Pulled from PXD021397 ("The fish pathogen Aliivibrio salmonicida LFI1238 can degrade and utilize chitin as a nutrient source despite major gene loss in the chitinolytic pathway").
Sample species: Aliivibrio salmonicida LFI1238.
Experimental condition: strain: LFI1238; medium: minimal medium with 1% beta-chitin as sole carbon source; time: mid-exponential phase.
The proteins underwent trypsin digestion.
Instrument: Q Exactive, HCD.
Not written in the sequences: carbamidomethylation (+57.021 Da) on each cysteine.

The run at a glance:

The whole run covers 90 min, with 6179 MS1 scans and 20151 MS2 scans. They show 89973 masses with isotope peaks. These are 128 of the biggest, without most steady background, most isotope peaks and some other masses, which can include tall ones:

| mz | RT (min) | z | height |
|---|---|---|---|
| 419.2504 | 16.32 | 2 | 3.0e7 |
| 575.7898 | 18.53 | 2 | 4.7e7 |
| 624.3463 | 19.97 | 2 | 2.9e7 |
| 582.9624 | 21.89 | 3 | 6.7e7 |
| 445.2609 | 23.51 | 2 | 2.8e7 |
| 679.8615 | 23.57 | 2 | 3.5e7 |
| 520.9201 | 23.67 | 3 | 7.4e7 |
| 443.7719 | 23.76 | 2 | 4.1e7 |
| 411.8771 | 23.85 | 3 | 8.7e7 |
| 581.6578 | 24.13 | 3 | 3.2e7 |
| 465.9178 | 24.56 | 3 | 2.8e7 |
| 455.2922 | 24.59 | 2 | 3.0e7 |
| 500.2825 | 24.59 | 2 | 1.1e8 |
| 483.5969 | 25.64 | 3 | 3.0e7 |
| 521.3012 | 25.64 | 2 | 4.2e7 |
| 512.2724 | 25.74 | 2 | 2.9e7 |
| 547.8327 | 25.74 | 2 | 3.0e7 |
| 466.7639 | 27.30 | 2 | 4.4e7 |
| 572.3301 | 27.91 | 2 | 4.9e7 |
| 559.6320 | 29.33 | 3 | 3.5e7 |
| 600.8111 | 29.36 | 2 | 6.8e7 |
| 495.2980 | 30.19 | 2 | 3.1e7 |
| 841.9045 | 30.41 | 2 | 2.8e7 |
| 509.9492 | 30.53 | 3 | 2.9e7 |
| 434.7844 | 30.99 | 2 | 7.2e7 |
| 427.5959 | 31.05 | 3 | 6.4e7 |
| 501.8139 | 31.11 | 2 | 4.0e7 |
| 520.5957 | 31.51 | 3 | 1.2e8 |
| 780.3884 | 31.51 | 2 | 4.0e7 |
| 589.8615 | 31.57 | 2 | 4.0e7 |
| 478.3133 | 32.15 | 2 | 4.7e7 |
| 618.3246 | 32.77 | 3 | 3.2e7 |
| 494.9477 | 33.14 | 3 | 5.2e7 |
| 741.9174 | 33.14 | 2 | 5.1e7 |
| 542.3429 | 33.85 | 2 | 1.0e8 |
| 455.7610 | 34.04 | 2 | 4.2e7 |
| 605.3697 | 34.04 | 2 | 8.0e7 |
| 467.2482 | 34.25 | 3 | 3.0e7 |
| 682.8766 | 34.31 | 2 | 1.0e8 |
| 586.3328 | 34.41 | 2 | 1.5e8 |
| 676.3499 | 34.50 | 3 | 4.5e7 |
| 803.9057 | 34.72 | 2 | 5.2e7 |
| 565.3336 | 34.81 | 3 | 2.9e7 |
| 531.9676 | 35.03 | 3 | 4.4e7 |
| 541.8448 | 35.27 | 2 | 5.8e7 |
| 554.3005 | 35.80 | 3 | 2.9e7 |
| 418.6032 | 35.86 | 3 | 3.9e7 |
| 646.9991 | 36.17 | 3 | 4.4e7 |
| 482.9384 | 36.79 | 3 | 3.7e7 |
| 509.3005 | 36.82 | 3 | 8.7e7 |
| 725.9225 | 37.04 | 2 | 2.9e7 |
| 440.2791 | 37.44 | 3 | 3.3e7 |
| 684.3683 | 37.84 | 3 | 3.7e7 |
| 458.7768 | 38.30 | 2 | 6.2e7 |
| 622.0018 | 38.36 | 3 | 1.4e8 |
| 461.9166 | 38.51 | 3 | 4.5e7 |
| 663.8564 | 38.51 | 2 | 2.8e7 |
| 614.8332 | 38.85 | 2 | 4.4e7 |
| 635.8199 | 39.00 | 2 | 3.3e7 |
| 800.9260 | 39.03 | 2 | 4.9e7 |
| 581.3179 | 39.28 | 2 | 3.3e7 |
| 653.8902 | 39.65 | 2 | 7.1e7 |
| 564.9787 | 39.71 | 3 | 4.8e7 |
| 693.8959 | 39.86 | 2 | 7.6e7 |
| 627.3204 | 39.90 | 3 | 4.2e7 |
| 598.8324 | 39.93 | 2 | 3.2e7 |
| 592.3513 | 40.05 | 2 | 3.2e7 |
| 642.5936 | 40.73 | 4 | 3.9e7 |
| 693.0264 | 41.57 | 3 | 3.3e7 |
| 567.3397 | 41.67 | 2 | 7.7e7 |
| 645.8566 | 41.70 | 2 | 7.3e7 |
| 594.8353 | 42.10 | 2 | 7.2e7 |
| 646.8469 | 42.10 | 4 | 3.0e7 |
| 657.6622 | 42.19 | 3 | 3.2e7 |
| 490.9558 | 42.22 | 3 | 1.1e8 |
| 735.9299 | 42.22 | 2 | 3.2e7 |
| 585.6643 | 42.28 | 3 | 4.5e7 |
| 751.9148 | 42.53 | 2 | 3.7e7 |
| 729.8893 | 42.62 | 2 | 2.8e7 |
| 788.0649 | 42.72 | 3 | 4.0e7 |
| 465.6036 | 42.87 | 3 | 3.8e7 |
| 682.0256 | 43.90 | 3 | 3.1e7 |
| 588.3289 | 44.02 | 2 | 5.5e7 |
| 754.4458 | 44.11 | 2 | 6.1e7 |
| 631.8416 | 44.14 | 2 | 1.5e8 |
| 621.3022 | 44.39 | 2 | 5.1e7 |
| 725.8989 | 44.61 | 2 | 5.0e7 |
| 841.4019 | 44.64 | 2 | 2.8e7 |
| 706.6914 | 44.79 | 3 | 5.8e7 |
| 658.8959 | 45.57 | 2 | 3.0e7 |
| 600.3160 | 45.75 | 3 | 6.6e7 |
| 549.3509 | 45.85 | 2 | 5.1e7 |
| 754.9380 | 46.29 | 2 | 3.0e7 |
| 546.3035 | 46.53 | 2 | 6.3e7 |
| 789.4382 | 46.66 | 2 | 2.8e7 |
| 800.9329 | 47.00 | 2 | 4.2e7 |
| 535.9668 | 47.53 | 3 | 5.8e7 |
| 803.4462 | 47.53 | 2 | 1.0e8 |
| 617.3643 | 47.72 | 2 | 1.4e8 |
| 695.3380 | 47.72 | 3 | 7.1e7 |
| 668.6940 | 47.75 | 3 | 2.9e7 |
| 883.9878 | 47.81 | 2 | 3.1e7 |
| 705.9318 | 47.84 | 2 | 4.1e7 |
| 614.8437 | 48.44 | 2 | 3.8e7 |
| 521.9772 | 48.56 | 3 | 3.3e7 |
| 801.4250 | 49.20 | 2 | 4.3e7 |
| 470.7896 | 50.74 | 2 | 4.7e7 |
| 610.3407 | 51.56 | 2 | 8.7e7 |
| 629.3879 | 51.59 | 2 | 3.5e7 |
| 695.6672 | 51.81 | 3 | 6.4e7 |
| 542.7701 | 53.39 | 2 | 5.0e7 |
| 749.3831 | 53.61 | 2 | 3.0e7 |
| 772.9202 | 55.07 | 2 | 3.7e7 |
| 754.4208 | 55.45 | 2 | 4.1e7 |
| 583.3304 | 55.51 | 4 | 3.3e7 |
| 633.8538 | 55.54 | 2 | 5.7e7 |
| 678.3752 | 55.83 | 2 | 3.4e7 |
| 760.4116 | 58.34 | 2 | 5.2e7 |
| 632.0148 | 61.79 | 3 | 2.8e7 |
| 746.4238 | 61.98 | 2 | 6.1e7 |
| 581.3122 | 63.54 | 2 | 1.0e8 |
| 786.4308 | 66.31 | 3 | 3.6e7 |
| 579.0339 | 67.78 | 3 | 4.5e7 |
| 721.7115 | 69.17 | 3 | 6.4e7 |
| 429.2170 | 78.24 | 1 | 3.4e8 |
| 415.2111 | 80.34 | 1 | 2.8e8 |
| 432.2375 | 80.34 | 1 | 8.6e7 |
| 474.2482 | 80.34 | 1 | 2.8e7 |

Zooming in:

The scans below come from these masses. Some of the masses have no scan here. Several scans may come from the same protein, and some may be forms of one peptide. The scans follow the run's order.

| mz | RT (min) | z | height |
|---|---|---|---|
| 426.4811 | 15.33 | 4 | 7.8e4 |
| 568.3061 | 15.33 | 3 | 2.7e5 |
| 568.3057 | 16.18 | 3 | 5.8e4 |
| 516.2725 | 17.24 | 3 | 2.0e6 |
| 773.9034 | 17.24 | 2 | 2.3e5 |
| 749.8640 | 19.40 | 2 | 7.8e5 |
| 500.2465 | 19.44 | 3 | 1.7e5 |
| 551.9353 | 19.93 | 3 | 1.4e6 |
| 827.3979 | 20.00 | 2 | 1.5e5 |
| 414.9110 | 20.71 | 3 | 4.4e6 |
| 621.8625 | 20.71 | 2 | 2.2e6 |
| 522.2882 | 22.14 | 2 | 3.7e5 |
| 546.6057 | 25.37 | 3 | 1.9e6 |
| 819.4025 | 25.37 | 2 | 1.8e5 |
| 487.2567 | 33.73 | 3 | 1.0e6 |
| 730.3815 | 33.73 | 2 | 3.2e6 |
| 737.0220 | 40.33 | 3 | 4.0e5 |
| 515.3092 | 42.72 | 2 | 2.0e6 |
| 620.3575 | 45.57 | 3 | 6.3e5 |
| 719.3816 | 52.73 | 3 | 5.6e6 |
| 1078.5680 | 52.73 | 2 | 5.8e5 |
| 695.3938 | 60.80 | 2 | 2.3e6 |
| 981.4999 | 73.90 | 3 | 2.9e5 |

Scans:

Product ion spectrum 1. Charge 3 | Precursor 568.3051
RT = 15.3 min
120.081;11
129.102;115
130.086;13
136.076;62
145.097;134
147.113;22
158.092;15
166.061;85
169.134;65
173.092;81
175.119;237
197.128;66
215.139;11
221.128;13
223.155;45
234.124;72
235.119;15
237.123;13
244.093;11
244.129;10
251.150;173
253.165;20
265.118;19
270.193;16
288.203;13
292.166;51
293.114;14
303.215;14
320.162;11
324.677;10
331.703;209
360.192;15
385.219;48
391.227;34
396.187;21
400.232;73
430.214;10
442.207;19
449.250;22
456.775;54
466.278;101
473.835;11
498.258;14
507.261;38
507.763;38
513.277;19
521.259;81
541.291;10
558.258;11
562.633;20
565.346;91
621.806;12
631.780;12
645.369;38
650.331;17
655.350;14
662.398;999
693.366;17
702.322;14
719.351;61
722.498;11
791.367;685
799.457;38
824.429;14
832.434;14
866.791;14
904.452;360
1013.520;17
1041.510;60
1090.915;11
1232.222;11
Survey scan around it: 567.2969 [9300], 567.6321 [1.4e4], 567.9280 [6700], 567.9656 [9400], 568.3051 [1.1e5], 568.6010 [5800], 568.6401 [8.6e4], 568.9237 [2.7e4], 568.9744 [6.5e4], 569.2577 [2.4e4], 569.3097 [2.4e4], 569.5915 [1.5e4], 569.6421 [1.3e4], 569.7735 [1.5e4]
Peak identities:
662.398  y5
791.367  b6
904.452  b7
175.119  y1
331.703  y5++
251.150  int. IH
466.278  y3
565.346  y4
521.259  b8++
400.232  y6++
197.128  int. PV
169.134  int. PV-CO
136.076  imm Y
1041.510  b8
456.775  y7++
292.166  int. YK
385.219  b3
223.155  int. IH-CO
645.369  y5-NH3
799.457  y6
449.250  y3-NH3
396.187  b6++
253.165  b2-NH3
562.633  parent-NH3+++
513.277  b4
1013.520  a8
270.193  b2
360.192  int. PVY
158.092  y1-NH3
235.119  int. HP
303.215  y2
244.093  int. DQ
First choice: LRDQYDIHPVYKR - very strong, 99%

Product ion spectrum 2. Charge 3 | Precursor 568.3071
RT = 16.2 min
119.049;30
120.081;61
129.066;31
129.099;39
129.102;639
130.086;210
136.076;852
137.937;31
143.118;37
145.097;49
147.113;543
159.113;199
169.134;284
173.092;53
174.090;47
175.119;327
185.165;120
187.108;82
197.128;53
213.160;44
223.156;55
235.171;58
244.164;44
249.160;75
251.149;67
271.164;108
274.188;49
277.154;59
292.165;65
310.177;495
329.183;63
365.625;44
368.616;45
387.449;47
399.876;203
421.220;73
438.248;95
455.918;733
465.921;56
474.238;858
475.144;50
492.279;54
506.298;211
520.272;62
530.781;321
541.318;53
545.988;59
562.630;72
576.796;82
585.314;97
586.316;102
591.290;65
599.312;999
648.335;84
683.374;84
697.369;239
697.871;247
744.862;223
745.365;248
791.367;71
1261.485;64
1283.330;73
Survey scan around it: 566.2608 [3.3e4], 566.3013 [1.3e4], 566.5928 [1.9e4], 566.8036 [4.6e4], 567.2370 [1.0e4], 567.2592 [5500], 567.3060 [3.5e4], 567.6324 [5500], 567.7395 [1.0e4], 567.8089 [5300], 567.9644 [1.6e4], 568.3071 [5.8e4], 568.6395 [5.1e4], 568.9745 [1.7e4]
Peak identities:
599.312  b9++
474.238  b7++
136.076  imm Y
129.102  y1-H2O
147.113  y1
310.177  y2
530.781  b8++
169.134  int. PV-CO
697.871  b11++ 13C
697.369  b11++
506.298  y4
130.086  y1-NH3
271.164  b4++
562.630  parent-NH3+++
251.149  int. IH
292.165  y2-H2O
223.156  int. IH-CO
197.128  int. PV
541.318  b4
First choice: RLRDQYDIHPVYK - very strong, 99%

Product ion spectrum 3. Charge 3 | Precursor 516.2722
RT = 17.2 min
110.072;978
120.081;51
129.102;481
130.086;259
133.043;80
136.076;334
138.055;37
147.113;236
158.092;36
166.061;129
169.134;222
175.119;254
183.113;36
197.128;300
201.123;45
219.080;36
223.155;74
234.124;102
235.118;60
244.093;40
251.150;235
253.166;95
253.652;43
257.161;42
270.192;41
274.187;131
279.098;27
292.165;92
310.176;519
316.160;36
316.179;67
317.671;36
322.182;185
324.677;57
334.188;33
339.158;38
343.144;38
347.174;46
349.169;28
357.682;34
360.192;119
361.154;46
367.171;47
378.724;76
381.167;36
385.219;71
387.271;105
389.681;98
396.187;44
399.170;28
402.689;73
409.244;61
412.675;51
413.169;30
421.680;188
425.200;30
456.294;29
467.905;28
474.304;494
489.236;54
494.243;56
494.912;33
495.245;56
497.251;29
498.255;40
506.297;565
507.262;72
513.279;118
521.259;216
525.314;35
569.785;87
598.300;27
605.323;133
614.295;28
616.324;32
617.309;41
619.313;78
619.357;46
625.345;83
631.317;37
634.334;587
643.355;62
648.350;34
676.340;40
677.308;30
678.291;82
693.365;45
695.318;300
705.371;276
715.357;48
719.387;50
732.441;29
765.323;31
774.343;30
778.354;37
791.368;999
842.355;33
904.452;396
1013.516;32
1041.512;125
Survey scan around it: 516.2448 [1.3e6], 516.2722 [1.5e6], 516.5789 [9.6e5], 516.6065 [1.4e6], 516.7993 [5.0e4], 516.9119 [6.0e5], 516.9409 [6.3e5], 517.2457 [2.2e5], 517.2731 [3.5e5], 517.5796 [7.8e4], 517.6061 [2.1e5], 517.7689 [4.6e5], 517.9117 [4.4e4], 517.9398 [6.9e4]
Against scan 1, this peptide measures about 156.10 Da lighter. Recurring here: that scan's b2, b3, b4, b6, b6++, b7, b8 and b8++. Shifted by that mass, divided by the ion's charge: that scan's y2 to 147.113 (y1 here), y3 to 310.176 (y2 here), y4 to 409.244 (y3 here), y5 to 506.297 (y4 here), y5++ to 253.652 (y4++ here).
Peak identities:
791.368  b6
110.072  imm H
506.297  y4
310.176  y2
129.102  y1-H2O
904.452  b7
136.076  imm Y
197.128  int. PV
130.086  y1-NH3
147.113  y1
251.150  int. IH
169.134  int. PV-CO
521.259  b8++
322.182  y5++
1041.512  b8
360.192  int. PVY
513.279  b4
253.166  b2-NH3
292.165  y2-H2O
569.785  b9++
619.313  b10++
378.724  y6++
223.155  int. IH-CO
385.219  b3
643.355  y5
409.244  y3
235.118  int. HP
396.187  b6++
253.652  y4++
270.192  b2
244.093  int. DQ
676.340  b5
648.350  a5
334.188  int. HPV
1013.516  a8
774.343  b6-NH3
497.251  int. HPVY
279.098  int. YD
First choice: LRDQYDIHPVYK - very strong, 99%
Probable second peptide in the scan: KAM[Oxidation]FSNM[Oxidation]ACSLVR, charge 3, m/z 516.24; its peaks: y1 175.119, y2 274.187, b3 347.174, y3 387.271, y4 474.304, b4 494.243, y5 634.334, b6 695.318, y6 705.371, b7 842.355

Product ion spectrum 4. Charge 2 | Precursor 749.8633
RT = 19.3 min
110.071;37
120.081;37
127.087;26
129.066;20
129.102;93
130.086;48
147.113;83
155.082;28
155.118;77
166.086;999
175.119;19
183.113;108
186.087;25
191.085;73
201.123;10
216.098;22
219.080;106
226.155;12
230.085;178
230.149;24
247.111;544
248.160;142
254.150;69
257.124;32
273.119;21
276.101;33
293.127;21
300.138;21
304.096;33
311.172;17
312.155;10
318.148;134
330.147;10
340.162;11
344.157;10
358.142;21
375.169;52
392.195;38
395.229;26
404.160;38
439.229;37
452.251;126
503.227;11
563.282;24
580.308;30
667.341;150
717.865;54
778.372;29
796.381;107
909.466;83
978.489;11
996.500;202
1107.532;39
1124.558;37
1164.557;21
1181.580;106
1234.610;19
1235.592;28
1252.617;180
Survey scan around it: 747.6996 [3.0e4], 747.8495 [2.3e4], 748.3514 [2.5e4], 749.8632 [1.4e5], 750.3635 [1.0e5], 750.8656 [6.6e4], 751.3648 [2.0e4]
Peak identities:
247.111  b2
996.500  y9
1252.617  y12
667.341  y6
248.160  y2
318.148  b3
452.251  y4
183.113  b2-CH4SO
796.381  y7
219.080  int. M[Oxidation]A
1181.580  y11
129.102  y1-H2O
909.466  y8
147.113  y1
191.085  int. M[Oxidation]A-CO
254.150  b3-CH4SO
717.865  parent-CH4SO++
375.169  b4
130.086  y1-NH3
1107.532  y10-NH3
404.160  int. M[Oxidation]AGQ
120.081  imm F
439.229  b5-CH4SO
1124.558  y10
276.101  int. M[Oxidation]AG
257.124  int. AGQ
580.308  y5
778.372  y7-H2O
1235.592  y12-NH3
395.229  y3
186.087  int. GQ
563.282  y5-NH3
230.149  y2-H2O
216.098  int. QS
1164.557  y11-NH3
300.138  b3-H2O
273.119  int. GQS
129.066  int. AG
1234.610  y12-H2O
311.172  b4-CH4SO
503.227  b5
978.489  y9-H2O
201.123  int. SL
344.157  int. AGQS
First choice: VM[Oxidation]AGQSLESQGFTK - very strong, 99%

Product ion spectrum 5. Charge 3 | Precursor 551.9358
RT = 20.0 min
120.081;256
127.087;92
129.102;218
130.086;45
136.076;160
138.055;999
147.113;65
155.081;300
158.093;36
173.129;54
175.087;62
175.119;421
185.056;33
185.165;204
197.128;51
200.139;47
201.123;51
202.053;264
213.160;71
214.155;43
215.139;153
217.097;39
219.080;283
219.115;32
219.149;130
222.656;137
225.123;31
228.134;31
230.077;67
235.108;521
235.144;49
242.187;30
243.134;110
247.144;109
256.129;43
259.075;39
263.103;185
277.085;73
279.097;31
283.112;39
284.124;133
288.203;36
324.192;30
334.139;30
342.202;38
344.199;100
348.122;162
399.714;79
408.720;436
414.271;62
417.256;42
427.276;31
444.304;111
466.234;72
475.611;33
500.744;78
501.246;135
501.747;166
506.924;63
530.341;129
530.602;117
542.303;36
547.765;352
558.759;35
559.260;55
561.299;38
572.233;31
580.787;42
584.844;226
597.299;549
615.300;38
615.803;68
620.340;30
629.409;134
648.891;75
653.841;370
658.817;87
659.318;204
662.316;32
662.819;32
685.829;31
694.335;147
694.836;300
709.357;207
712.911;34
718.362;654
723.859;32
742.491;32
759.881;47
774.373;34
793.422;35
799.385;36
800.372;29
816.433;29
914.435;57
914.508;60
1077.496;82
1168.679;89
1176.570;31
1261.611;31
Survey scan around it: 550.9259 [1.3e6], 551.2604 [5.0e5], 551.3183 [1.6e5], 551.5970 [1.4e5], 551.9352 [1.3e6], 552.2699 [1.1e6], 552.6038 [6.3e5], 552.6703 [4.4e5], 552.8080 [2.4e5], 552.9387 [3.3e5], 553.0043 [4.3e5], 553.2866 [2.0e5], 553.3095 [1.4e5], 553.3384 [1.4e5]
Peak identities:
718.362  y11++
597.299  y9++
408.720  y6++
175.119  y1
653.841  y10++
547.765  y8++
155.081  b2-CH4SO
219.080  b2
709.357  y11-H2O++
348.122  b3
136.076  imm Y
222.656  y3++
284.124  b3-CH4SO
530.602  parent-CH4SO+++
444.304  y3
344.199  y5++
1077.496  y8-NH3
399.714  y6-H2O++
466.234  y7++
914.435  y7-NH3
342.202  int. EIV
542.303  y4-NH3
158.093  y1-NH3
774.373  b7-CH4SO
1176.570  y9-NH3
427.276  y3-NH3
324.192  int. EIV-H2O
816.433  y6
First choice: AM[Oxidation]EIVYDEQDLRR - very strong, 99%
Probable second peptide in the scan: VFIKPGTGNIVINKR, charge 3, m/z 552.67; its peaks: b2 247.144, y3 417.256, y4 530.341, y5 629.409, y6 742.491, b9 914.508, y11 1168.679

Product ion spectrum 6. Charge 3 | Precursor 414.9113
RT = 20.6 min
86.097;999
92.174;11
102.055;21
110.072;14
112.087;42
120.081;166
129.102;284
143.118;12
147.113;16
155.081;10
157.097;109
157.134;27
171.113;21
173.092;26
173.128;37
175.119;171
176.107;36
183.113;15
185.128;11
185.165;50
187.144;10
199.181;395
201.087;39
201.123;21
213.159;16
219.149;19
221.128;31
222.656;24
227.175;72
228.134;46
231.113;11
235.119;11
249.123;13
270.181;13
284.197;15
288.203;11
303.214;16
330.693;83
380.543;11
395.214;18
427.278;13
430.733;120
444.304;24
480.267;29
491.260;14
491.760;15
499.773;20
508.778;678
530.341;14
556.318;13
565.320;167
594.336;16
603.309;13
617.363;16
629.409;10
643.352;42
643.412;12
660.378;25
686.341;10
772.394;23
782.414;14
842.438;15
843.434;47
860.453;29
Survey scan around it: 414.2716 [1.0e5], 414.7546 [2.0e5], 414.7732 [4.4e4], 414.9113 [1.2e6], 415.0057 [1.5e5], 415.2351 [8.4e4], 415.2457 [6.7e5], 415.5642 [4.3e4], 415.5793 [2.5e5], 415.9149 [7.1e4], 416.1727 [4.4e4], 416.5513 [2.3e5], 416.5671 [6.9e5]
Peak identities:
86.097  imm L/I
508.778  y9++
199.181  a2
129.102  int. GV-CO
175.119  y1
565.320  y10++
430.733  y7++
157.097  int. GV
330.693  y5++
227.175  b2
843.434  y7-NH3
228.134  int. GVA
643.352  y5-NH3
112.087  imm R-NH3
201.087  int. AE
480.267  y8++
860.453  y7
173.092  int. AE-CO
660.378  y5
222.656  y3++
444.304  y3
772.394  y6-NH3
102.055  imm E
171.113  int. LG
499.773  y9-H2O++
395.214  y6++
284.197  b3
556.318  y4-NH3
427.278  y3-NH3
270.181  int. LGV
143.118  int. LG-CO
First choice: LLGVAESEIRR - very strong, 99%

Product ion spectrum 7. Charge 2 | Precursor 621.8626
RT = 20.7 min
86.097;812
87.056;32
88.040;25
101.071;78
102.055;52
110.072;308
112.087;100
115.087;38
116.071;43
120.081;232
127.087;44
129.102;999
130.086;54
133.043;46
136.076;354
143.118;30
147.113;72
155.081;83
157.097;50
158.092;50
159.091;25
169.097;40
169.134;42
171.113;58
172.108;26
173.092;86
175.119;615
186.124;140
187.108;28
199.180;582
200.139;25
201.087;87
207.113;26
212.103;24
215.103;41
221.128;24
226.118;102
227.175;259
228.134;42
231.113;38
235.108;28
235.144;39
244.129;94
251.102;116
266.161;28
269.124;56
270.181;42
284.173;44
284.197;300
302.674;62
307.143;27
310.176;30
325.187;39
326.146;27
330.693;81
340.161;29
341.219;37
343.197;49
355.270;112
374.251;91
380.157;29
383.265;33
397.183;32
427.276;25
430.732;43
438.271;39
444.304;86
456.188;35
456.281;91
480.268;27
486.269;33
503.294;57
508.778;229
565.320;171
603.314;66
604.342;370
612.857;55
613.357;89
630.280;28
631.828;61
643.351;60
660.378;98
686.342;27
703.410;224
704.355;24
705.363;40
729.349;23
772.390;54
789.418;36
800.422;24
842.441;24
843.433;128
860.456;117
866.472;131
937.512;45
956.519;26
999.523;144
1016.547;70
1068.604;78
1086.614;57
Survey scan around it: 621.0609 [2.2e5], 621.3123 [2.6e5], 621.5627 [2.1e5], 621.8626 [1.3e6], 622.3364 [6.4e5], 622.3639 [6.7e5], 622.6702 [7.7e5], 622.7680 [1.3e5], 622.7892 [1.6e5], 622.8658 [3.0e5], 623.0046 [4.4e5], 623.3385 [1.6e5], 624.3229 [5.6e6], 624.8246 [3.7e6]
Same neutral mass as scan 6, in a different charge state and at about the same time. Shared peaks include scan 6's y3, y5, y5++, y7, y7++, y8++, y9++ and y10++.
Peak identities:
129.102  int. GV-CO
86.097  imm L/I
175.119  y1
199.180  a2
284.197  b3
227.175  b2
508.778  y9++
565.320  y10++
999.523  y9-NH3
843.433  y7-NH3
860.456  y7
355.270  a4
112.087  imm R-NH3
660.378  y5
201.087  int. AE
444.304  y3
173.092  int. AE-CO
330.693  y5++
1068.604  b10
1016.547  y9
643.351  y5-NH3
171.113  int. LG
612.857  parent-H2O++
772.390  y6-NH3
102.055  imm E
158.092  y1-NH3
157.097  int. GV
430.732  y7++
270.181  int. LGV
228.134  int. GVA
341.219  int. LGVA
789.418  y6
383.265  b4
486.269  int. SEIR
143.118  int. LG-CO
480.268  y8++
427.276  y3-NH3
842.441  y7-H2O
First choice: LLGVAESEIRR - very strong, 99%

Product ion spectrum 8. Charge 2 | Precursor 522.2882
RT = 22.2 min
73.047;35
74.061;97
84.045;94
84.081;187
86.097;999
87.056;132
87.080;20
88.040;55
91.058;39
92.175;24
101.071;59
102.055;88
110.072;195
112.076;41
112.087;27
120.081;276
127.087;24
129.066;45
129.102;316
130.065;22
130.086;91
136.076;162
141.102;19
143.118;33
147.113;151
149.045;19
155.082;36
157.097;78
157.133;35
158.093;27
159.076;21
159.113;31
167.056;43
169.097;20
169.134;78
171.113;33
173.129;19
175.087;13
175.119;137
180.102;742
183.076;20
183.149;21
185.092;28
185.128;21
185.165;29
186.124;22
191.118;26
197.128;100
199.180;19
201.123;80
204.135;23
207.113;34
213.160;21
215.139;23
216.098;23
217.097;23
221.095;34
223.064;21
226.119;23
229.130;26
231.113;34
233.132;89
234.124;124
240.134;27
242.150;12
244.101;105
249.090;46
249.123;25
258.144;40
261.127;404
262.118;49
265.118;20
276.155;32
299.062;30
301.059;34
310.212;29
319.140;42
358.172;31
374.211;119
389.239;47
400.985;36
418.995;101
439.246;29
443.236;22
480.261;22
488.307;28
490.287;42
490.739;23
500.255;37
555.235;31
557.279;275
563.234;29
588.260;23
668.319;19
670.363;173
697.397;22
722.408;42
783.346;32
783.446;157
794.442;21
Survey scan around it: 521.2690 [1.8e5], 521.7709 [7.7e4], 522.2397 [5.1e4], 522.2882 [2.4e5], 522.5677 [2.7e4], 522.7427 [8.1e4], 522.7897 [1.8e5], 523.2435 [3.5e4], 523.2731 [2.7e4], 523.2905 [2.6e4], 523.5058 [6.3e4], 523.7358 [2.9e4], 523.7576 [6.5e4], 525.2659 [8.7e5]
Peak identities:
86.097  imm L/I
261.127  b2
557.279  y6
670.363  y7
783.446  y8
175.119  y1
87.056  imm N
374.211  b3
197.128  b2-CH4SO
233.132  a2
490.287  parent-CH4SO++
500.255  y5
310.212  b3-CH4SO
112.087  imm R-NH3
158.093  y1-NH3
443.236  y4
First choice: IM[Oxidation]ILGGGPNR - very strong, 99%

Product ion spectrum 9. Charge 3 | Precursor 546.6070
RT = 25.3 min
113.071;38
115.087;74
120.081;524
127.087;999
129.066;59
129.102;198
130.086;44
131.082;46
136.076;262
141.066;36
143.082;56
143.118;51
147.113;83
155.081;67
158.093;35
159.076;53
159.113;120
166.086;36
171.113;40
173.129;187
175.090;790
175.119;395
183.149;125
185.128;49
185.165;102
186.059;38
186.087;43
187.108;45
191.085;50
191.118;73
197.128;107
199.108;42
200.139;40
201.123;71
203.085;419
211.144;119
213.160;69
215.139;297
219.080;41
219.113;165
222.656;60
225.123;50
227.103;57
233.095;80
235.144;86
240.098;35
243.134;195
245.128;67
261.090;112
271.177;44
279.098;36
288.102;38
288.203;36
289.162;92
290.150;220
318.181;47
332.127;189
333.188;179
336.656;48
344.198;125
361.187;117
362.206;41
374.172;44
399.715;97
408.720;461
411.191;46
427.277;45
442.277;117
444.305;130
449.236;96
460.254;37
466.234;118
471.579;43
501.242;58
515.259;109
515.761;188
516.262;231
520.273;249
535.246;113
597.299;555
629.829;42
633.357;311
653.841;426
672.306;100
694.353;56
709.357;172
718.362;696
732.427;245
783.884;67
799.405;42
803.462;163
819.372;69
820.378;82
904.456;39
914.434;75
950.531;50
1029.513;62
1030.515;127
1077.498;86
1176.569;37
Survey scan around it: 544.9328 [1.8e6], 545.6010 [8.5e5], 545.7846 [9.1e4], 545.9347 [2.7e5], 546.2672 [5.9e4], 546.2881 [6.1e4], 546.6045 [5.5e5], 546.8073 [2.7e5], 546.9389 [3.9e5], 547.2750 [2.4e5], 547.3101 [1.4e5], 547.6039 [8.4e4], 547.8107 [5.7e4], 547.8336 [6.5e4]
Compared with scan 5, this peptide measures about 15.99 Da lighter. Shared peaks include scan 5's y3, y3++, y5++, y6++, y7++, y9++, y10++ and y11++. Shifted by that mass: scan 5's b3 to 332.127.
Peak identities:
175.090  a2
718.362  y11++
597.299  y9++
408.720  y6++
653.841  y10++
203.085  b2
175.119  y1
136.076  imm Y
332.127  b3
709.357  y11-H2O++
444.305  y3
344.198  y5++
466.234  y7++
399.715  y6-H2O++
1077.498  y8-NH3
914.434  y7-NH3
783.884  y12++
222.656  y3++
427.277  y3-NH3
374.172  int. MEI
799.405  y6-NH3
1176.569  y9-NH3
158.093  y1-NH3
First choice: AMEIVYDEQDLRR - strong, 90%
Probable second peptide in the scan: AAFAVLASGSAK, charge 2, m/z 546.81; its peaks: b2 143.082, y1 147.113, b3 290.150, b4 361.187, y4 362.206, y5 449.236, b5 460.254, y6 520.273, y7 633.357, y8 732.427, y9 803.462, y10 950.531

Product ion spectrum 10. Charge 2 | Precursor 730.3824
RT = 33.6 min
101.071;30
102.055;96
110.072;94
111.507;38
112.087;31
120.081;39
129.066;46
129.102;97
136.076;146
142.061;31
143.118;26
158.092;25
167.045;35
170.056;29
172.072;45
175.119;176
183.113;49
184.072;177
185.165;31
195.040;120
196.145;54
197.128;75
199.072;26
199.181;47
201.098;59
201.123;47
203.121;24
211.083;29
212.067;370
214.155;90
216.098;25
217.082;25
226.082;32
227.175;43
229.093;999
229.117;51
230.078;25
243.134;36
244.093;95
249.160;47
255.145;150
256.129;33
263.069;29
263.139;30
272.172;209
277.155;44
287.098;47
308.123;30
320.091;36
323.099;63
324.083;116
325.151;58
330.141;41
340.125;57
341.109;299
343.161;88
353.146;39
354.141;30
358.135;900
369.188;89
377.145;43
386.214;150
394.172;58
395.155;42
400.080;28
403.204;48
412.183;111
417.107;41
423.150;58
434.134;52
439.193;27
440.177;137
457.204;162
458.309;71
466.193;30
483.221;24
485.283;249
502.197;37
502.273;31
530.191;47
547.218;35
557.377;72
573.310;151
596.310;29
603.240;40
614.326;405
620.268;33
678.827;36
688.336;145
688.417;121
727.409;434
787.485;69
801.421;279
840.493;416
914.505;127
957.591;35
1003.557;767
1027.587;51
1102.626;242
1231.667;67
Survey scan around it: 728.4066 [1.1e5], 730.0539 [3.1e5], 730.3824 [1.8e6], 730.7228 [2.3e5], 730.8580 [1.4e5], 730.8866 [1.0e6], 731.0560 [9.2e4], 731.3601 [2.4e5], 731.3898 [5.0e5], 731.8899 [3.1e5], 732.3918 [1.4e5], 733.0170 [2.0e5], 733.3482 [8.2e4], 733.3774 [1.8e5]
Peak identities:
229.093  b2
358.135  b3
1003.557  y8
727.409  y6
840.493  y7
614.326  y5
212.067  b2-NH3
341.109  b3-NH3
485.283  y4
1102.626  y9
272.172  y2
175.119  y1
457.204  b4
386.214  y3
255.145  y2-NH3
136.076  imm Y
440.177  b4-NH3
102.055  imm E
244.093  int. NE
369.188  y3-NH3
343.161  int. NEV
1231.667  y10
201.098  a2
325.151  int. NEV-H2O
340.125  b3-H2O
229.117  int. EV
199.181  int. LI-CO
201.123  int. EV-CO
249.160  int. YL-CO
277.155  int. YL
227.175  int. LI
330.141  a3
603.240  b5-NH3
243.134  int. IE
620.268  b5
226.082  int. NE-H2O
112.087  imm R-NH3
263.139  int. VY
211.083  b2-H2O
596.310  y5-H2O
439.193  b4-H2O
158.092  y1-NH3
216.098  int. NE-CO
First choice: NNEVYLIEVNPR - very strong, 99%
Probable second peptide in the scan: NGDM[Oxidation]LILDAVNNR, charge 2, m/z 730.86; its peaks: b2 172.072, b3 287.098, y3 403.204, b4 434.134, y4 502.273, b5 547.218, y5 573.310, y6 688.336, y7 801.421, y8 914.505, y9 1027.587

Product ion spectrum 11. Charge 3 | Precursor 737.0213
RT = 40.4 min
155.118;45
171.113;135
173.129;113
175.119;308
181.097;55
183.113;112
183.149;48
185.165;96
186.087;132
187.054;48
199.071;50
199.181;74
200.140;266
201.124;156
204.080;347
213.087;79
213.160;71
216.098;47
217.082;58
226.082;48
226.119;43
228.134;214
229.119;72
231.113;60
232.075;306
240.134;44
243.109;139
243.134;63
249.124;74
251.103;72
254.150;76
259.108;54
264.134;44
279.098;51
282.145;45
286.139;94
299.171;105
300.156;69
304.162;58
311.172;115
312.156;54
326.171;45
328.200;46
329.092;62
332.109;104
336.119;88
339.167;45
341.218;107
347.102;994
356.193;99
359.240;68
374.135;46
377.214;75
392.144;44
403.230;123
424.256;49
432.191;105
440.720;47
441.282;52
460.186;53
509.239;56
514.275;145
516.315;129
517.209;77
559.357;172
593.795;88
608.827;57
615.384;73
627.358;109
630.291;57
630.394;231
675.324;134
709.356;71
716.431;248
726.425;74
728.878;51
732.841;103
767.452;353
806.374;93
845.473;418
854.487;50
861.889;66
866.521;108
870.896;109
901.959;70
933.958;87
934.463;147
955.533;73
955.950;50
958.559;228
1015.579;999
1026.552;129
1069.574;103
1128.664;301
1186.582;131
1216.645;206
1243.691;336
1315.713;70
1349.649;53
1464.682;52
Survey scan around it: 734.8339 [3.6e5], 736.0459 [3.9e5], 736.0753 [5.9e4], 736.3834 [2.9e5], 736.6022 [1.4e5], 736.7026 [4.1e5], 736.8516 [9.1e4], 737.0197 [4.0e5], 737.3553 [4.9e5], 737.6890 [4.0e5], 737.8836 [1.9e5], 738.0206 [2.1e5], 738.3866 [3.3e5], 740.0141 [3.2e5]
Peak identities:
767.452  y7
175.119  y1
630.394  y6
559.357  y5
243.109  int. GQG
171.113  b2
675.324  y11++
1186.582  y10
1026.552  y9
870.896  y14++
866.521  y8
299.171  b3
732.841  y12++
356.193  b4
806.374  y13++
593.795  y10++
300.156  int. GIE
359.240  y3
861.889  y14-H2O++
1349.649  y11
1464.682  y12
955.950  y16++
328.200  a4
374.135  int. EFD-H2O
282.145  b3-NH3
339.167  b4-NH3
392.144  int. EFD
First choice: IGQGIEFDYCCVHASLALR - very strong, 99%
Probable second peptide in the scan: CADLGLETVIVER, charge 2, m/z 737.88; its peaks: b2 232.075, y2 304.162, b3 347.102, y3 403.230, b4 460.186, y4 516.315, b5 517.209, y5 615.384, b6 630.291, y6 716.431, y7 845.473, y8 958.559, y9 1015.579, y10 1128.664, y11 1243.691

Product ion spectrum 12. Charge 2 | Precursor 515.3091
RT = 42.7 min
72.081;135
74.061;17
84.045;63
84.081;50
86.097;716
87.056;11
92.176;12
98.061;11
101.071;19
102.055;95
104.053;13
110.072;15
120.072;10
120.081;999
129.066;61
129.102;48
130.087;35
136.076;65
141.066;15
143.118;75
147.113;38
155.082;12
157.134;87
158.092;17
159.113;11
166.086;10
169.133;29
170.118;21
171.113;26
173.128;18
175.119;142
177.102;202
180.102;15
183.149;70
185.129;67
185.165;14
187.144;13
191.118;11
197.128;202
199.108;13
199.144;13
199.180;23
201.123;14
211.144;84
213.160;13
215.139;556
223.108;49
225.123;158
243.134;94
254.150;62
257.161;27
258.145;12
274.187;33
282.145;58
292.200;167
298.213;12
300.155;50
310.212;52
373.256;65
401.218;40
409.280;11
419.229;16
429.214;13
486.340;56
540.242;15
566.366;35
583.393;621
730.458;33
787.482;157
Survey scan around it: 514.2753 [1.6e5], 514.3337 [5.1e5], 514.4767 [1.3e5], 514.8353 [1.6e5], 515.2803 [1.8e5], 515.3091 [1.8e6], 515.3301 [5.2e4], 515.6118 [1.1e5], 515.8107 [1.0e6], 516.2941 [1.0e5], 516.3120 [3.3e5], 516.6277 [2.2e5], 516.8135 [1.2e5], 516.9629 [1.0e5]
Peak identities:
120.081  imm F
86.097  imm L/I
583.393  y5
215.139  a2
292.200  y5++
225.123  b2-H2O
787.482  y7
175.119  y1
72.081  imm V
102.055  a1
243.134  b2
211.144  int. PL
143.118  int. IG-CO
183.149  int. PL-CO
373.256  y3
84.045  imm E-H2O
282.145  b3-H2O
486.340  y4
310.212  int. PLV
300.155  b3
566.366  y5-NH3
274.187  y2
730.458  y6
257.161  y2-NH3
171.113  int. IG
158.092  y1-NH3
185.165  int. LV-CO
429.214  b4-H2O
199.144  int. VV
213.160  int. LV
409.280  int. PLVV
First choice: EIGFPLVVR - very strong, 99%

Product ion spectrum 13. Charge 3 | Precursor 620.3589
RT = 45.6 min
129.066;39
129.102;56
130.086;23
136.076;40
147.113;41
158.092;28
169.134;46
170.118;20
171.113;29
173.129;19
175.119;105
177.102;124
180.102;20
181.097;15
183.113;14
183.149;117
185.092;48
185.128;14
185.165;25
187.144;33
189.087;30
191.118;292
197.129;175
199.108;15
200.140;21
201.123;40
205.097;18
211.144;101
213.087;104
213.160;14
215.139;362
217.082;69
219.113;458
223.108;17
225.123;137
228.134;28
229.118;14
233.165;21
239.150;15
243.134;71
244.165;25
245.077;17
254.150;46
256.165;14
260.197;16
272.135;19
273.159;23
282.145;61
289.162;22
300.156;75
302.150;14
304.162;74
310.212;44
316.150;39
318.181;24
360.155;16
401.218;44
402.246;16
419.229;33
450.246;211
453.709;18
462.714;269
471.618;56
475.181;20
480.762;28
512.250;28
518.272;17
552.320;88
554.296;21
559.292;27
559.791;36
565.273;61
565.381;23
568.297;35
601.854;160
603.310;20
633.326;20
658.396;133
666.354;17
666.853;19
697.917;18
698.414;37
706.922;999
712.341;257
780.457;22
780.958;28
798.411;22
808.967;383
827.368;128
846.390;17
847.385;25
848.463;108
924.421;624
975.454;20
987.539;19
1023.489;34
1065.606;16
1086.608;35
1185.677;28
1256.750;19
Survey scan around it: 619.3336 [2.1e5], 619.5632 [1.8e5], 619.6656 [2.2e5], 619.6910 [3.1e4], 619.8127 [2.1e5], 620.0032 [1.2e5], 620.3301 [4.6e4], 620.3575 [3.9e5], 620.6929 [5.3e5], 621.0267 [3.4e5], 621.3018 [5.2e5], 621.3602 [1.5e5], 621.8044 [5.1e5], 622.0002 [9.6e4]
Against scan 12, this peptide measures about 829.45 Da heavier. Recurring here: that scan's b2, b3 and y1. Moved by the same mass, divided by the ion's charge: that scan's y5++ to 706.922 (y13++ here).
Peak identities:
706.922  y13++
808.967  y15++
215.139  a2
601.854  y11++
225.123  b2-H2O
658.396  y12++
848.463  y8
175.119  y1
552.320  y10++
300.156  b3
243.134  b2
282.145  b3-H2O
310.212  int. PLV
136.076  imm Y
698.414  y13-NH3++
1086.608  y10-NH3
158.092  y1-NH3
780.958  y14++ 13C
228.134  int. LGG
1185.677  y11-NH3
565.381  int. PLVVR
780.457  y14++
289.162  y3
987.539  y9-NH3
272.135  y3-NH3
697.917  y13-H2O++
402.246  y4
302.150  int. GFP
First choice: EIGFPLVVRPSYVLGGR - very strong, 99%
Probable second peptide in the scan: AFVPDFDGFAR, charge 2, m/z 621.30; its peaks: b2 219.113, b3 318.181, y4 450.246, y5 565.273, y6 712.341, y7 827.368, y8 924.421, y9 1023.489

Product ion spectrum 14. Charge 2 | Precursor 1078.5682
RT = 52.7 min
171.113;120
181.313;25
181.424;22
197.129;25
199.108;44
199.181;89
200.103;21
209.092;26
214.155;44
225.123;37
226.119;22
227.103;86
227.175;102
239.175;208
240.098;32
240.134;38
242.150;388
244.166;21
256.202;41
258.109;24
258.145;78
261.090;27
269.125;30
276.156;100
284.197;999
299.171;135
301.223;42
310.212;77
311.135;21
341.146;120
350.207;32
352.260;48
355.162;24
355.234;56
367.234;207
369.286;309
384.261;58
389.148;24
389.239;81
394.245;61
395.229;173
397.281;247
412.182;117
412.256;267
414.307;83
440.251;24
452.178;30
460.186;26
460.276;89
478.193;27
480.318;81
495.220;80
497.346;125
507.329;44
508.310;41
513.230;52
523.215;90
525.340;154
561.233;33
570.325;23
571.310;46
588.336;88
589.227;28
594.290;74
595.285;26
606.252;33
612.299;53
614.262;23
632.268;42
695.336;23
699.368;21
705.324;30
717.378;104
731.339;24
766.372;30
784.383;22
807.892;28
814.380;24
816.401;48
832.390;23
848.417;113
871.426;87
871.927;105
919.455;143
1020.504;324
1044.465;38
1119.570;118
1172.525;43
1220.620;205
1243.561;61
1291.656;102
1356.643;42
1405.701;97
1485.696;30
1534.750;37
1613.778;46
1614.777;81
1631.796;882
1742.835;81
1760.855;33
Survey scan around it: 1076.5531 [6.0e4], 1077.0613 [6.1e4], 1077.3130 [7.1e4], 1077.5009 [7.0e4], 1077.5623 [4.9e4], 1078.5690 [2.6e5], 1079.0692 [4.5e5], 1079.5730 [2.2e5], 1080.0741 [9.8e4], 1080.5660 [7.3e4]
Peak identities:
284.197  b3
1631.796  y15
242.150  int. LQ
1020.504  y9
369.286  a4
412.256  int. GLLQ
397.281  b4
1220.620  y11
525.340  b5
919.455  y8
497.346  a5
171.113  b2
341.146  int. PEN
1119.570  y10
412.182  int. PENA
848.417  y7
871.927  y16-H2O++ 13C
717.378  y6
1291.656  y12
227.175  int. LL
276.156  y2
1405.701  y13
199.181  int. LL-CO
460.276  y4
588.336  y5
871.426  y16-H2O++
227.103  int. PE
1614.777  y15-NH3
1742.835  y16-NH3
389.239  y3
258.145  y2-H2O
355.234  int. LLQ
612.299  int. PENATV
513.230  int. PENAT
816.401  y15++
571.310  y5-NH3
1613.778  y15-H2O
199.108  int. PE-CO
507.329  b5-H2O
214.155  int. LQ-CO
256.202  a3
508.310  b5-NH3
1534.750  y14
240.098  int. EQ-H2O
807.892  y15-NH3++
261.090  int. ME
209.092  int. PE-H2O
460.186  int. AMEQ
389.148  int. MEQ
258.109  int. EQ
355.162  int. QPE
570.325  y5-H2O
226.119  int. QP
699.368  y6-H2O
200.103  int. QA
First choice: LGLLQPENATVTAMEQAIEK - very strong, 99%

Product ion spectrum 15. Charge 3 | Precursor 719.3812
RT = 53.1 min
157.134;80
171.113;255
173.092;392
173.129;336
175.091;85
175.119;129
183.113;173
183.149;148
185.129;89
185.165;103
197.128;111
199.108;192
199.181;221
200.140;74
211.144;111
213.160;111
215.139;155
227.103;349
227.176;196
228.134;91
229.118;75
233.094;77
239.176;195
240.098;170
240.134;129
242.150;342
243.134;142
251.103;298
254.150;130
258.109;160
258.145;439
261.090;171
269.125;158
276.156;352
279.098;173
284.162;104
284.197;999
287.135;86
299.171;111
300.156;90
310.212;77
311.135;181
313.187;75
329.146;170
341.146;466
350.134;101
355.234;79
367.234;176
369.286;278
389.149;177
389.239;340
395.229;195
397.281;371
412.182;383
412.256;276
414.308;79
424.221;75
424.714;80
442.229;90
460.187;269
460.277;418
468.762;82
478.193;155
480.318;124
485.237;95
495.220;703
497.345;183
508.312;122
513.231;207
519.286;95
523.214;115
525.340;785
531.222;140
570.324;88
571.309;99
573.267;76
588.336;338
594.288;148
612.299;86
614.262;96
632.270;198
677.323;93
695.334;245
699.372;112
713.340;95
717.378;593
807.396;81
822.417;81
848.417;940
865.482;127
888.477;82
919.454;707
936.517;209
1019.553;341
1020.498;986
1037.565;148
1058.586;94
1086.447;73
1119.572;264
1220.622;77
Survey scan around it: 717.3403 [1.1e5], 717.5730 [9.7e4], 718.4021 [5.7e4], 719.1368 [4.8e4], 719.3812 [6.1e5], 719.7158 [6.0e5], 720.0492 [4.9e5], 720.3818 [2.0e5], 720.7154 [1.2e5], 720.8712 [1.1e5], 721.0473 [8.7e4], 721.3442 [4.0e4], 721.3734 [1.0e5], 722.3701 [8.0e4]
The same neutral mass as scan 14, at another charge and at about the same time. Shared peaks include scan 14's y4, y5, y6, y7, y8, y9, y10 and y11.
Peak identities:
284.197  b3
1020.498  y9
848.417  y7
525.340  b5
919.454  y8
717.378  y6
341.146  int. PEN
258.145  y2-H2O
460.277  y4
173.092  int. AT
412.182  int. PENA
397.281  b4
276.156  y2
227.103  int. PE
242.150  int. LQ
1019.553  b10-H2O
389.239  y3
588.336  y5
369.286  a4
412.256  int. GLLQ
460.187  int. AMEQ
1119.572  y10
171.113  b2
199.181  int. LL-CO
936.517  b9
513.231  int. PENAT
227.176  int. LL
199.108  int. PE-CO
497.345  a5
311.135  int. EQA-H2O
389.149  int. MEQ
261.090  int. ME
240.098  int. EQ-H2O
329.146  int. EQA
258.109  int. EQ
269.125  int. NAT-H2O
215.139  int. IE-CO
1037.565  b10
243.134  int. IE
865.482  b8
508.312  b5-NH3
699.372  y6-H2O
571.309  y5-NH3
442.229  int. EQAI
185.129  int. AI
570.324  y5-H2O
287.135  int. NAT
612.299  int. PENATV
807.396  y15-H2O++
157.134  int. AI-CO
424.714  y7++
355.234  int. LLQ
233.094  int. ME-CO
1220.622  y11
313.187  int. QAI
First choice: LGLLQPENATVTAMEQAIEK - very strong, 99%

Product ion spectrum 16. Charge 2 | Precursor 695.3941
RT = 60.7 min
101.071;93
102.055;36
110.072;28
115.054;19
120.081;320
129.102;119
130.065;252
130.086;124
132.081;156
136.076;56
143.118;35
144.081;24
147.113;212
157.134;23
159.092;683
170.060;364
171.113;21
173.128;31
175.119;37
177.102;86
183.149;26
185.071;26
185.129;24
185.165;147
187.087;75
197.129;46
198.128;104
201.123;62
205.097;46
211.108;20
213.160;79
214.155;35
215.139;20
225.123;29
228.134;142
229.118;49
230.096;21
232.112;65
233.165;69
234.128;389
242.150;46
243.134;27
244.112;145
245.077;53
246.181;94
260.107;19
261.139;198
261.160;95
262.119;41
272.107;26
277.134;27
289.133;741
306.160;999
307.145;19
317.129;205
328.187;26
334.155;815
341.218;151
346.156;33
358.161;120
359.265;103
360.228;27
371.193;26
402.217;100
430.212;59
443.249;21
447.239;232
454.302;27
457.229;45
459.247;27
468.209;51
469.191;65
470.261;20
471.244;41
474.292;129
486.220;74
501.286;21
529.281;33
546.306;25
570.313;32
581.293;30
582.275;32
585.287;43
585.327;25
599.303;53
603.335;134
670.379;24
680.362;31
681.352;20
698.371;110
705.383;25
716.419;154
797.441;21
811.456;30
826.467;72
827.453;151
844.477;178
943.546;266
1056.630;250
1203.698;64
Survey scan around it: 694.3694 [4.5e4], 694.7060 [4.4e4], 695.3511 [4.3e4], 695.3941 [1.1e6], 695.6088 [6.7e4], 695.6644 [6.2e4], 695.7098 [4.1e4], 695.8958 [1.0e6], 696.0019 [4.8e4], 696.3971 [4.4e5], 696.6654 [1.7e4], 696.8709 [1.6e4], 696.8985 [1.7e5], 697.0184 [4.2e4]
Peak identities:
306.160  a2
334.155  b2
159.092  imm W
120.081  imm F
943.546  y8
1056.630  y9
447.239  b3
147.113  y1
844.477  y7
716.419  y6
827.453  y7-NH3
341.218  int. LVQ
185.165  int. LV-CO
228.134  int. VQ
603.335  y5
474.292  y4
130.086  y1-NH3
358.161  int. IED
129.102  y1-H2O
359.265  y3
261.160  int. FL
246.181  y2
101.071  imm Q
213.160  int. LV
486.220  int. QIED
826.467  y7-H2O
233.165  int. FL-CO
1203.698  y10
201.123  int. DL-CO
245.077  int. ED
229.118  int. DL
242.150  int. QI
457.229  int. EDLV
471.244  int. IEDL
102.055  imm E
214.155  int. QI-CO
225.123  int. IE-H2O
243.134  int. IE
360.228  int. FLV
454.302  int. LVQI
328.187  int. DLV
371.193  int. QIE
546.306  b4
585.327  y5-H2O
470.261  int. VQIE
215.139  int. IE-CO
First choice: WFLVQIEDLVK - very strong, 99%

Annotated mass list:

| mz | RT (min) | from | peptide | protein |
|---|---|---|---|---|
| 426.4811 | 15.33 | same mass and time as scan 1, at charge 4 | LRDQYDIHPVYKR | carB |
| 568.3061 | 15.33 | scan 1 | LRDQYDIHPVYKR | carB |
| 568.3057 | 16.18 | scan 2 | RLRDQYDIHPVYK | carB |
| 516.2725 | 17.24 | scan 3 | LRDQYDIHPVYK | carB |
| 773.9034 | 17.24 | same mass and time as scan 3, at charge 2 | LRDQYDIHPVYK | carB |
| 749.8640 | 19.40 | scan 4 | VM[Oxidation]AGQSLESQGFTK | carB |
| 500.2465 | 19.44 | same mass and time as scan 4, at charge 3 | VM[Oxidation]AGQSLESQGFTK | carB |
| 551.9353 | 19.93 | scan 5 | AM[Oxidation]EIVYDEQDLRR | carB |
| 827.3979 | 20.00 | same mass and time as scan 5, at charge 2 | AM[Oxidation]EIVYDEQDLRR | carB |
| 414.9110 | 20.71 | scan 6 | LLGVAESEIRR | carB |
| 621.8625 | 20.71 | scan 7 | LLGVAESEIRR | carB |
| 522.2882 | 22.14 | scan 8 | IM[Oxidation]ILGGGPNR | carB |
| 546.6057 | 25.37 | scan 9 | AMEIVYDEQDLRR | carB |
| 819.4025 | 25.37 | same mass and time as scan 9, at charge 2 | AMEIVYDEQDLRR | carB |
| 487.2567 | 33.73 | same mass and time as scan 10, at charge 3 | NNEVYLIEVNPR | carB |
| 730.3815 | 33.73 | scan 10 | NNEVYLIEVNPR | carB |
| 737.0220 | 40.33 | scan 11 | IGQGIEFDYCCVHASLALR | carB |
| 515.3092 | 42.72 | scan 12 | EIGFPLVVR | carB |
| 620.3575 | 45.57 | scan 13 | EIGFPLVVRPSYVLGGR | carB |
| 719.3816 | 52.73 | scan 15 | LGLLQPENATVTAMEQAIEK | carB |
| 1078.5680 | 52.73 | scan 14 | LGLLQPENATVTAMEQAIEK | carB |
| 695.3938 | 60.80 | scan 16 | WFLVQIEDLVK | carB |
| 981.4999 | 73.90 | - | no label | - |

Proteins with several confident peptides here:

- Scans 1, 2, 3, 4, 5, 6, 7, 8, 9, 10, 11, 12, 13, 14, 15 and 16: 13 peptides of Carbamoyl phosphate synthase large chain (carB, B6END0). These scans cover residues 461-471, 505-528, 561-589, 684-703, 706-735, 833-844 and 867-880 of its 1076 residues.